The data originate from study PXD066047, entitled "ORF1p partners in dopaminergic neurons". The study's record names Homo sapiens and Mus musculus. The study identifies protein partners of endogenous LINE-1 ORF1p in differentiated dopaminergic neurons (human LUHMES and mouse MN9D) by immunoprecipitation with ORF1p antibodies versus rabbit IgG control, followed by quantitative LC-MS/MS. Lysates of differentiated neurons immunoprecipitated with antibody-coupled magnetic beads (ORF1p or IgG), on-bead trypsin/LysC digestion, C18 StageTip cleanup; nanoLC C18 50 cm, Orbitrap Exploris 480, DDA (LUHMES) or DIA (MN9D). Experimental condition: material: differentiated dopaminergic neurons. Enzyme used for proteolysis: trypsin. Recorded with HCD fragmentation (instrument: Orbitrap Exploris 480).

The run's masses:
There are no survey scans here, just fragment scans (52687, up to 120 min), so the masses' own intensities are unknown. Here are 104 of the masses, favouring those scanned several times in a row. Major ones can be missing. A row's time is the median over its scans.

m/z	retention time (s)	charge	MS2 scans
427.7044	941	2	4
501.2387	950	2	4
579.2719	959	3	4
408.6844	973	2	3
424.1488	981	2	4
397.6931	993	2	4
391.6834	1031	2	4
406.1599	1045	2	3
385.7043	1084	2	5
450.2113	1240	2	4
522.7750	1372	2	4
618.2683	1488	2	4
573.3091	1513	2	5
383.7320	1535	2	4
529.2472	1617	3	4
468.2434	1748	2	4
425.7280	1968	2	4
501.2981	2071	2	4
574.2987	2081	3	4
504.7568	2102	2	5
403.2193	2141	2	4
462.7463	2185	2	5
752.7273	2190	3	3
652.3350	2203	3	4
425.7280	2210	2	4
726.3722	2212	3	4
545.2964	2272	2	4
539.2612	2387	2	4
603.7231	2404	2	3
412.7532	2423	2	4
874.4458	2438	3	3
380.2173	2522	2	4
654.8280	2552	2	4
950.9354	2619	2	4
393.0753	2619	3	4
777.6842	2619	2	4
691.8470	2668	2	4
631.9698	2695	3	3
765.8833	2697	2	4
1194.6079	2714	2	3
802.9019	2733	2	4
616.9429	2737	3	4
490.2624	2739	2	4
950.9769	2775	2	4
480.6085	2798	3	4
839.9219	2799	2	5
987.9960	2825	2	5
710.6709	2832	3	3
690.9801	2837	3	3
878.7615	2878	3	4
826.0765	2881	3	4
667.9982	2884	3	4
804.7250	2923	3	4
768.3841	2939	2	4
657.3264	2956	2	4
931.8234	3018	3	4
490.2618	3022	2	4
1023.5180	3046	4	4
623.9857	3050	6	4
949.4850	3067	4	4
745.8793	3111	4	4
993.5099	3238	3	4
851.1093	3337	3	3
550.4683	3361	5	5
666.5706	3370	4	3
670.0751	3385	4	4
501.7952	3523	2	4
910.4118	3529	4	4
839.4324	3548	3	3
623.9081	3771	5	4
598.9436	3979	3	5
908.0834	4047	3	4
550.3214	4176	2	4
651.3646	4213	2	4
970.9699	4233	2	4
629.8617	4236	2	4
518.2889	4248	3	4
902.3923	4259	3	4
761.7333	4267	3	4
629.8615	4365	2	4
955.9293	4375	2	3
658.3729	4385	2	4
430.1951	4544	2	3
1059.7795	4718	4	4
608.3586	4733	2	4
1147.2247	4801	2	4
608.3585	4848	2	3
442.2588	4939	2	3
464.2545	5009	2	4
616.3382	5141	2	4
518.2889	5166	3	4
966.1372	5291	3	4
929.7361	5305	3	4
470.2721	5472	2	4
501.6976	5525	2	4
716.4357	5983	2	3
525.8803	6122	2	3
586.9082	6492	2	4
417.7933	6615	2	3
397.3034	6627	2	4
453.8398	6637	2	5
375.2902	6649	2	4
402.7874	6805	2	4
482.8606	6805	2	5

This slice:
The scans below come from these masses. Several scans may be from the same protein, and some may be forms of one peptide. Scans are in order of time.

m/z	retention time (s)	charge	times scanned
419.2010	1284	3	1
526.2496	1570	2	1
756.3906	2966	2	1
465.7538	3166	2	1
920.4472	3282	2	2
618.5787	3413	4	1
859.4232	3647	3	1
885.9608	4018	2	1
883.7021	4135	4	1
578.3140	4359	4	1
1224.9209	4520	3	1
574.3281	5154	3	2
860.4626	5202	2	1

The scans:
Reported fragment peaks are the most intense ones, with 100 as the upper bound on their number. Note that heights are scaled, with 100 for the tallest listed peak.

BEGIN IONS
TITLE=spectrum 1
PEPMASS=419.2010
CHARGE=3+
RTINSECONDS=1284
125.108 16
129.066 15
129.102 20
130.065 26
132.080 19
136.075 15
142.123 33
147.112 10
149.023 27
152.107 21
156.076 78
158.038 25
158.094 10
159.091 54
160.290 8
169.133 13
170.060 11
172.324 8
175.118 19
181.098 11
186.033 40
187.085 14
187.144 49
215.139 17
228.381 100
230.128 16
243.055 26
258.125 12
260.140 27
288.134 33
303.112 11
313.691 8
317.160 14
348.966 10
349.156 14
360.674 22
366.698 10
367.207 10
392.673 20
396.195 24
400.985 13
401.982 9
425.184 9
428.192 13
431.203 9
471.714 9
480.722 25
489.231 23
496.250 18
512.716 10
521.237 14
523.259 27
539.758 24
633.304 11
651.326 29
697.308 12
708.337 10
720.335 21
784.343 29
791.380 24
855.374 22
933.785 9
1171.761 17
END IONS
Peptide call: LTWASHEKM[Oxidation]H [very strong]
Source protein: Protein S100-A9 (S100A9, P06702)
Peak labels: 156.076 -> y1; 303.112 -> y2; 431.203 -> y3; 697.308 -> y5; 349.156 -> y5(2+); 784.343 -> y6; 392.673 -> y6(2+); 855.374 -> y7; 428.192 -> y7(2+); 521.237 -> y8(2+); 215.139 -> b2; 367.207 -> y3-CH4SO; 496.250 -> y4-CH4SO; 317.160 -> y5-CH4SO(2+); 360.674 -> y6-CH4SO(2+); 791.380 -> y7-CH4SO; 396.195 -> y7-CH4SO(2+); 489.231 -> y8-CH4SO(2+); 512.716 -> y8-NH3(2+); 187.144 -> a2; 159.091 -> immonium W

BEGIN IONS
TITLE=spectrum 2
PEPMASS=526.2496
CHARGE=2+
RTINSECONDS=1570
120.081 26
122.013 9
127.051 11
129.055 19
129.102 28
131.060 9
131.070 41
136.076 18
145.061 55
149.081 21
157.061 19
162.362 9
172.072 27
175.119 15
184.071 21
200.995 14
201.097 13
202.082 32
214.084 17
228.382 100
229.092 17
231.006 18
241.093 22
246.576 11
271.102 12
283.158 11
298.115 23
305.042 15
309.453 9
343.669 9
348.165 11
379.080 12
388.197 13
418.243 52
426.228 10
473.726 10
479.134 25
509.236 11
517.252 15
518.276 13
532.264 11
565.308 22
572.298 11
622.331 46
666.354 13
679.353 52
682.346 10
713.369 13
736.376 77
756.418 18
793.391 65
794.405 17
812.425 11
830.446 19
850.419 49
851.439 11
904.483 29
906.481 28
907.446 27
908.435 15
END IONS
Peptide call: SGGGGGGGFGRVS [very strong]
Source protein: Keratin, type II cytoskeletal 5 (KRT5, P13647) (or a close relative), a common contaminant
Peak labels: 418.243 -> y4; 565.308 -> y5; 622.331 -> y6; 679.353 -> y7; 736.376 -> y8; 793.391 -> y9; 850.419 -> y10; 907.446 -> y11; 145.061 -> b2; 202.082 -> b3; 473.726 -> b12(2+); 388.197 -> y9-H2O(2+); 127.051 -> b2-H2O; 184.071 -> b3-H2O; 241.093 -> b4-H2O; 298.115 -> b5-H2O; 517.252 -> precursor-H2O(2+); 172.072 -> internal GGG; 229.092 -> internal GGGG; 120.081 -> immonium F

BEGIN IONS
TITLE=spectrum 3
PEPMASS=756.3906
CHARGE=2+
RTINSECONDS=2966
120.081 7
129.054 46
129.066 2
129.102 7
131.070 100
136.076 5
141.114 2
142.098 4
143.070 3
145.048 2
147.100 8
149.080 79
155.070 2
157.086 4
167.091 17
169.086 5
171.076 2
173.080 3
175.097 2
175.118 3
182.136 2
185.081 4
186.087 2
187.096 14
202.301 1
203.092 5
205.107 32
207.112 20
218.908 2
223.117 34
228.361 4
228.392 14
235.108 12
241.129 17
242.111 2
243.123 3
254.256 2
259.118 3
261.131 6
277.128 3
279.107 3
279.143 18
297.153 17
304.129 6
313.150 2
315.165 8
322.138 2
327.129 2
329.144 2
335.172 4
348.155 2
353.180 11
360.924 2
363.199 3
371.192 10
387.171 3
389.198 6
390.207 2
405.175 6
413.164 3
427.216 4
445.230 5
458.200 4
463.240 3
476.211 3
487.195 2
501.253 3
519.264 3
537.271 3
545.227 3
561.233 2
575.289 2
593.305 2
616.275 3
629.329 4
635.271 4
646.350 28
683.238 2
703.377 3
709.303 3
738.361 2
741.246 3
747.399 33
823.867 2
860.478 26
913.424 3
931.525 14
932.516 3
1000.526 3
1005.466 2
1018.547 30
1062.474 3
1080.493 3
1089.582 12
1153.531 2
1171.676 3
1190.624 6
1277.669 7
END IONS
Peptide call: SFSTASAITPSVSRT [very strong]
Source protein: Keratin, type II cytoskeletal 5 (KRT5, P13647) (or a close relative), a common contaminant
Peak labels: 363.199 -> y3; 646.350 -> y6; 747.399 -> y7; 860.478 -> y8; 931.525 -> y9; 1018.547 -> y10; 1089.582 -> y11; 1190.624 -> y12; 1277.669 -> y13; 235.108 -> b2; 322.138 -> b3; 629.329 -> y6-NH3; 1000.526 -> y10-H2O; 304.129 -> b3-H2O; 405.175 -> b4-H2O; 476.211 -> b5-H2O; 207.112 -> a2; 371.192 -> internal PSVS; 120.081 -> immonium F

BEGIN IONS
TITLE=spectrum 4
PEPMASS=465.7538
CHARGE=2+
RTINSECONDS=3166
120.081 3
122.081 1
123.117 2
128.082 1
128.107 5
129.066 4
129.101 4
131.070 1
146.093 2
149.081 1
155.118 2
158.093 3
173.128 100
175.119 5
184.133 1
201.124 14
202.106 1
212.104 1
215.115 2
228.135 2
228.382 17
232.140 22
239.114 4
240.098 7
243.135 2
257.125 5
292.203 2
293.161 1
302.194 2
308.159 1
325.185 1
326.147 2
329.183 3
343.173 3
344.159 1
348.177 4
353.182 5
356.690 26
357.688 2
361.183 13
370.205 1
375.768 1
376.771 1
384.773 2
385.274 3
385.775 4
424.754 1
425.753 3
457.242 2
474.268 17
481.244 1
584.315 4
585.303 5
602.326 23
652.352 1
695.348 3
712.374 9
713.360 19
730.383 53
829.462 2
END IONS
Peptide call: TVQQGEIR [strong]
Source protein: Diacylglycerol kinase (Dgkk, F6UUZ3, Mus musculus)
Peak labels: 175.119 -> y1; 474.268 -> y4; 602.326 -> y5; 730.383 -> y6; 829.462 -> y7; 201.124 -> b2; 329.183 -> b3; 457.242 -> b4; 158.093 -> y1-NH3; 584.315 -> y5-H2O; 585.303 -> y5-NH3; 712.374 -> y6-H2O; 713.360 -> y6-NH3; 356.690 -> y6-H2O(2+); 173.128 -> a2; 228.135 -> internal VQ; 243.135 -> internal EI; 257.125 -> internal QQ

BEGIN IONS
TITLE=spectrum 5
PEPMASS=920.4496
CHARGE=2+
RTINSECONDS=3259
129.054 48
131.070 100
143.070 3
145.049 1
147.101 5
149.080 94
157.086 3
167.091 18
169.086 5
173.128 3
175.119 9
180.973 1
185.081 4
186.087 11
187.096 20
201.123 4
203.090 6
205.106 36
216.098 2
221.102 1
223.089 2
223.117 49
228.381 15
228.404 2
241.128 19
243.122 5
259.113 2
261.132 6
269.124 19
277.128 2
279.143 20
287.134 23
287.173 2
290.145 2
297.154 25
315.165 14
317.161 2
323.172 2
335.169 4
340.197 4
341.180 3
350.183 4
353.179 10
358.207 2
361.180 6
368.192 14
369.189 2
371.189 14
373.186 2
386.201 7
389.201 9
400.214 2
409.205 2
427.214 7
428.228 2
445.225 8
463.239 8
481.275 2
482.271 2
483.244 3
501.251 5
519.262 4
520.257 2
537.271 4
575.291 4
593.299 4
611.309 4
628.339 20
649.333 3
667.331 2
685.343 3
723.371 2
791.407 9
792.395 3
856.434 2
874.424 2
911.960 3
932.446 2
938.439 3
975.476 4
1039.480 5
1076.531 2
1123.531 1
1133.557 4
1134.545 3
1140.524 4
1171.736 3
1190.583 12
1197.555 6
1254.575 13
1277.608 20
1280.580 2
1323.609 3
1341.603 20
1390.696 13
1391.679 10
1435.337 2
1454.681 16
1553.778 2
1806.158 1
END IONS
Peptide call: ANTVLSGGTTM[Oxidation]YPGIADR [weak] / ANTVLSGGTTM[Oxidation]YPGLADR [weak]
The sequence fits with Ile and with Leu.
Source protein: Actin, cytoplasmic 2 (ACTG1, P63261) (or a close relative)
Peak labels (best match): 175.119 -> y1; 290.145 -> y2; 361.180 -> y3; 628.339 -> y6; 791.407 -> y7; 938.439 -> y8; 1039.480 -> y9; 1140.524 -> y10; 1197.555 -> y11; 1254.575 -> y12; 1341.603 -> y13; 1454.681 -> y14; 1553.778 -> y15; 186.087 -> b2; 287.134 -> b3; 386.201 -> b4; 611.309 -> y6-NH3; 1076.531 -> y10-CH4SO; 1133.557 -> y11-CH4SO; 1190.583 -> y12-CH4SO; 1277.608 -> y13-CH4SO; 1323.609 -> y13-H2O; 1390.696 -> y14-CH4SO; 269.124 -> b3-H2O; 368.192 -> b4-H2O; 481.275 -> b5-H2O; 358.207 -> a4; 216.098 -> internal GGT; 297.154 -> internal NTV-H2O; 315.165 -> internal NTV

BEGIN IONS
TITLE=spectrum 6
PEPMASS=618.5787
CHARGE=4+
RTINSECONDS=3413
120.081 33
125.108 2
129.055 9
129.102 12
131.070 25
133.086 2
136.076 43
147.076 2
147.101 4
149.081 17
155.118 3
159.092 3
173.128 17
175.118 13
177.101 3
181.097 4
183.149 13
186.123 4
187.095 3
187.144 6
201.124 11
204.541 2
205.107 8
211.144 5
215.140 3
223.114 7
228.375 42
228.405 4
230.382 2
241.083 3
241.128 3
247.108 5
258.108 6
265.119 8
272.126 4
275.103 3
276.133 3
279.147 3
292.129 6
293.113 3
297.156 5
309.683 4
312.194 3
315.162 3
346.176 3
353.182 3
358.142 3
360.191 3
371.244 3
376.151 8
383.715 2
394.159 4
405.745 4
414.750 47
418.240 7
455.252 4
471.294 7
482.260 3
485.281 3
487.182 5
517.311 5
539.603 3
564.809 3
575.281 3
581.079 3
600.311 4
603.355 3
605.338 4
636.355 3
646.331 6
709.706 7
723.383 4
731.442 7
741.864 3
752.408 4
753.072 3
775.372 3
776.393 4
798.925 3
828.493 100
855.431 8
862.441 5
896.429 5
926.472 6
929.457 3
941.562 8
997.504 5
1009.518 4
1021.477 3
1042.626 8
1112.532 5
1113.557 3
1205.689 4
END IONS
Peptide call: LSYQKNAGFQEYTIPITVKDR [very strong]
Source protein: Desmocollin-3 (DSC3, Q14574), a common contaminant
Peak labels: 175.118 -> y1; 418.240 -> y3; 517.311 -> y4; 309.683 -> y5(2+); 731.442 -> y6; 828.493 -> y7; 414.750 -> y7(2+); 471.294 -> y8(2+); 1042.626 -> y9; 1205.689 -> y10; 603.355 -> y10(2+); 926.472 -> y16(2+); 201.124 -> b2; 862.441 -> b8; 1009.518 -> b9; 405.745 -> y7-H2O(2+); 723.383 -> y12-NH3(2+); 346.176 -> b3-H2O; 173.128 -> a2; 183.149 -> internal IP-CO; 187.144 -> internal TI-CO; 211.144 -> internal IP; 215.140 -> internal TI; 247.108 -> internal YT-H2O; 258.108 -> internal QE; 265.119 -> internal YT; 275.103 -> internal EY-H2O; 276.133 -> internal FQ; 292.129 -> internal YQ; 293.113 -> internal EY; 312.194 -> internal TIP; 376.151 -> internal EYT-H2O; 394.159 -> internal EYT; 120.081 -> immonium F; 136.076 -> immonium Y

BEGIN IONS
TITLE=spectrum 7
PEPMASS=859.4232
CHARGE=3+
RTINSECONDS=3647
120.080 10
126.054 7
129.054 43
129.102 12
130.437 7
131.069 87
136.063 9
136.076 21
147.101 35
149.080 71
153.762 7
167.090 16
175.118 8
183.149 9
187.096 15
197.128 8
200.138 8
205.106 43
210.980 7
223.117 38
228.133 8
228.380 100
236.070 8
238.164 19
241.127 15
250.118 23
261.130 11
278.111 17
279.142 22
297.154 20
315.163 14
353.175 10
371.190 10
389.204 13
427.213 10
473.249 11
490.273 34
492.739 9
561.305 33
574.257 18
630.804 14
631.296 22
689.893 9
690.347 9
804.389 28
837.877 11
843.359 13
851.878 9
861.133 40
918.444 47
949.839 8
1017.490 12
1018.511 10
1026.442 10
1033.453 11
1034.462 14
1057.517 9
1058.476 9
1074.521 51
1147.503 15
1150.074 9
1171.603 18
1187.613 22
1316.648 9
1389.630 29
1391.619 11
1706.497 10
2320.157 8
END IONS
Peptide call: NYEENRQVNLEIGVNNEAPFAR [very strong]
Source protein: Desmocollin-3 (DSC3, Q14574), a common contaminant
Peak labels: 175.118 -> y1; 490.273 -> y4; 561.305 -> y5; 690.347 -> y6; 804.389 -> y7; 918.444 -> y8; 1017.490 -> y9; 1074.521 -> y10; 1187.613 -> y11; 1316.648 -> y12; 1150.074 -> y20(2+); 278.111 -> b2; 1033.453 -> b8; 1147.503 -> b9; 574.257 -> b9(2+); 630.804 -> b10(2+); 1389.630 -> b11; 473.249 -> y4-NH3; 1057.517 -> y10-NH3; 250.118 -> a2; 120.080 -> immonium F; 136.076 -> immonium Y; 1034.462 -> b8 iso1

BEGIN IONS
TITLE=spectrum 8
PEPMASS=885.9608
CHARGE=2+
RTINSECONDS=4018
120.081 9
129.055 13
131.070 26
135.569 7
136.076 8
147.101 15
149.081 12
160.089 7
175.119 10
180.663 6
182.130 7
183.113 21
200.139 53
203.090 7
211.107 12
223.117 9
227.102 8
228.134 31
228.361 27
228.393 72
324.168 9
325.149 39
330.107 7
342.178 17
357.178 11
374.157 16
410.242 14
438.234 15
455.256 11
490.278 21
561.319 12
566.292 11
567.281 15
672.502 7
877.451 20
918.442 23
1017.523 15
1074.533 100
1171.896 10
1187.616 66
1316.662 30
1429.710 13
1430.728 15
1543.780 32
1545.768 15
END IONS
Compared with scan 7, this peptide measures about 805.34 Da lighter. The peaks in common include that scan's y1, y4, y5, y8, y10, y11 and y12.
Peptide call: QVNLEIGVNNEAPFAR [very strong]
Source protein: Desmocollin-3 (DSC3, Q14574), a common contaminant
Peak labels: 175.119 -> y1; 490.278 -> y4; 561.319 -> y5; 918.442 -> y8; 1074.533 -> y10; 1187.616 -> y11; 1316.662 -> y12; 1543.780 -> y14; 228.134 -> b2; 342.178 -> b3; 211.107 -> b2-NH3; 324.168 -> b3-H2O; 325.149 -> b3-NH3; 438.234 -> b4-NH3; 566.292 -> b5-H2O; 567.281 -> b5-NH3; 200.139 -> a2; 877.451 -> precursor-NH3(2+); 357.178 -> internal NLE; 120.081 -> immonium F

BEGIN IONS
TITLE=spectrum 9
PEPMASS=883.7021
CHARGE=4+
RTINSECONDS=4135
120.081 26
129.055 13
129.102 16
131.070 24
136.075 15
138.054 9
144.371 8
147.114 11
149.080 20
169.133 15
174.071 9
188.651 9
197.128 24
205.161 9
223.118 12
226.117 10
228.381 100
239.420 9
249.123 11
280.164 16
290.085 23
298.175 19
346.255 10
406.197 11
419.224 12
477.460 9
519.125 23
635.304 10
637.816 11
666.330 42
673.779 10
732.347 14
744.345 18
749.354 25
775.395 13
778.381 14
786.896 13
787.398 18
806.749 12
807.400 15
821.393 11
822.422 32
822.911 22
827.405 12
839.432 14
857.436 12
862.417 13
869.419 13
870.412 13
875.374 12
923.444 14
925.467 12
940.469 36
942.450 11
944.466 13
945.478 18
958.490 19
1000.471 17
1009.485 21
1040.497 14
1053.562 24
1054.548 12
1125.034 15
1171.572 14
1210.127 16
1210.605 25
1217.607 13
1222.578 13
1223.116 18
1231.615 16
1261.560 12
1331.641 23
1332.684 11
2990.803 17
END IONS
Peptide call: LATQSNEITIPVTFESRAQ[Deamidated]LGGPEAAKSDETAAK [weak] / LATQSNEITIPVTFESR[Deamidated]AQLGGPEAAKSDETAAK [very weak] / LATQSNEITIPVTFESRAQLGGPEAAKSDETAAK as its M+1 isotope [very weak]
Source protein: Heat shock protein beta-1 (HSPB1, P04792)
Peak labels (best match): 147.114 -> y1; 1217.607 -> y12; 637.816 -> y13(2+); 1331.641 -> y14; 666.330 -> y14(2+); 787.398 -> y16(2+); 822.911 -> y17(2+); 944.466 -> y19(2+); 744.345 -> b7; 857.436 -> b8; 958.490 -> b9; 129.102 -> y1-H2O; 778.381 -> y16-H2O(2+); 1000.471 -> y20-NH3(2+); 839.432 -> b8-H2O; 940.469 -> b9-H2O; 1053.562 -> b10-H2O; 1054.548 -> b10-NH3; 298.175 -> internal PVT; 120.081 -> immonium F

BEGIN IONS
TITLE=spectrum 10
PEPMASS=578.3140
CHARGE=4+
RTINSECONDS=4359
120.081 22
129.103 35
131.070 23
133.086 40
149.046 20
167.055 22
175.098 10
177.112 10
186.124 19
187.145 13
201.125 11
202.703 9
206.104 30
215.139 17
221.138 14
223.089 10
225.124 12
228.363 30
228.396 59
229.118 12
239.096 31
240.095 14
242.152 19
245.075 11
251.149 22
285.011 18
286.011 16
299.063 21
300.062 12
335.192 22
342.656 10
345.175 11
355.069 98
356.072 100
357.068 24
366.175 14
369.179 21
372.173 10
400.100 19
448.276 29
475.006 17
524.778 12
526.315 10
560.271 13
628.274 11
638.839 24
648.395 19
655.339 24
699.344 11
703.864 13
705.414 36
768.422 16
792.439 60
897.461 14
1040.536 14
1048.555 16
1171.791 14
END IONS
Peptide call: LHDPKGWITIDEISGSIITSK [strong]
Source protein: Desmocollin-3 (DSC3, Q14574), a common contaminant
Peak labels: 335.192 -> y3; 448.276 -> y4; 648.395 -> y6; 705.414 -> y7; 792.439 -> y8; 251.149 -> b2; 366.175 -> b3; 1048.555 -> b9; 524.778 -> b9(2+); 638.839 -> b11(2+); 129.103 -> y1-H2O; 345.175 -> internal ISGS

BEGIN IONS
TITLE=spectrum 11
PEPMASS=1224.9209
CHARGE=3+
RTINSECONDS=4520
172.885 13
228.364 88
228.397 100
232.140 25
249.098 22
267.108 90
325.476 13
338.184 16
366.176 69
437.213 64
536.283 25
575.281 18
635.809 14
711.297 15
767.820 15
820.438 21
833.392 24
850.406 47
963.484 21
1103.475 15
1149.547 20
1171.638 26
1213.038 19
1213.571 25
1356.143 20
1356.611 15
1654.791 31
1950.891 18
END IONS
Peptide call: [Acetyl]-SHVAVENALGLDQQFAGLDLNSSDNQSGGSTASKGR [strong]
Source protein: ATP-dependent RNA helicase DDX3X (DDX3X, O00571)
Peak labels: 232.140 -> y2; 820.438 -> y9; 1149.547 -> y12; 575.281 -> y12(2+); 833.392 -> y17(2+); 1950.891 -> y20; 267.108 -> b2; 366.176 -> b3; 437.213 -> b4; 536.283 -> b5; 850.406 -> b8; 963.484 -> b9; 249.098 -> b2-H2O; 338.184 -> a3

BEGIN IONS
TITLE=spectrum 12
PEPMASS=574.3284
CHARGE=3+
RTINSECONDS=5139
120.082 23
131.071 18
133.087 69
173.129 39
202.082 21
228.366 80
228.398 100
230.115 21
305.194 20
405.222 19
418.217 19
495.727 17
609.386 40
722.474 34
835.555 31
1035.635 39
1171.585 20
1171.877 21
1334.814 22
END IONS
Peptide call: VTQNSGVEALIHAILR [strong]
Source protein: Junction plakoglobin (JUP, P14923)
Peak labels: 609.386 -> y5; 305.194 -> y5(2+); 722.474 -> y6; 835.555 -> y7; 1035.635 -> y9; 173.129 -> a2

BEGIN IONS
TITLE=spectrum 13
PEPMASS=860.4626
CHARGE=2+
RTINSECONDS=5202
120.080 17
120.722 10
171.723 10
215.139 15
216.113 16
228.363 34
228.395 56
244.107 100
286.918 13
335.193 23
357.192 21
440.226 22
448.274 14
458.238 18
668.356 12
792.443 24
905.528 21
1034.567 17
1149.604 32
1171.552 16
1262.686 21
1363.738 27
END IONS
Against scan 10, the neutral mass is about 590.32 Da lighter. The peaks in common include scan 10's y3, y4 and y8. Shifted by that mass: that scan's b9 to 458.238 (b4 here).
Peptide call: GWITIDEISGSIITSK [very strong]
Source protein: Desmocollin-3 (DSC3, Q14574), a common contaminant
Peak labels: 335.193 -> y3; 448.274 -> y4; 792.443 -> y8; 905.528 -> y9; 1034.567 -> y10; 1149.604 -> y11; 1262.686 -> y12; 1363.738 -> y13; 244.107 -> b2; 357.192 -> b3; 458.238 -> b4; 440.226 -> b4-H2O; 216.113 -> a2; 215.139 -> internal IT

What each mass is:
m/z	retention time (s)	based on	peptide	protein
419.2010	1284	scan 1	LTWASHEKM[Oxidation]H	S100A9
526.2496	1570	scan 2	SGGGGGGGFGRVS	KRT5 (or a close relative), a contaminant
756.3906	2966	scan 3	SFSTASAITPSVSRT	KRT5 (or a close relative), a contaminant
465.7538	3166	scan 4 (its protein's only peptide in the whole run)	TVQQGEIR	Dgkk (rests on one peptide)
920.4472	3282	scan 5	ANTVLSGGTTM[Oxidation]YPGIADR (I or L uncertain)	ACTG1 (or a close relative)
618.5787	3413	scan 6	LSYQKNAGFQEYTIPITVKDR	DSC3, a contaminant
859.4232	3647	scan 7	NYEENRQVNLEIGVNNEAPFAR	DSC3, a contaminant
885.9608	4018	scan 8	QVNLEIGVNNEAPFAR	DSC3, a contaminant
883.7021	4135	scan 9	LATQSNEITIPVTFESRAQ[Deamidated]LGGPEAAKSDETAAK (modification uncertain)	HSPB1
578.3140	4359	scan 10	LHDPKGWITIDEISGSIITSK	DSC3, a contaminant
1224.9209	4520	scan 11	[Acetyl]-SHVAVENALGLDQQFAGLDLNSSDNQSGGSTASKGR	DDX3X
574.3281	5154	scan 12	VTQNSGVEALIHAILR	JUP
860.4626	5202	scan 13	GWITIDEISGSIITSK	DSC3, a contaminant

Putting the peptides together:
- Scans 2 and 3: 2 peptides of Keratin, type II cytoskeletal 5 (KRT5, P13647), a common contaminant. These scans cover residues 16-30 and 38-50 of its 590 residues.
- Scans 6, 7, 8, 10 and 13: 5 peptides of Desmocollin-3 (DSC3, Q14574), a common contaminant. These scans cover residues 424-445, 511-531 and 635-655 of its 896 residues.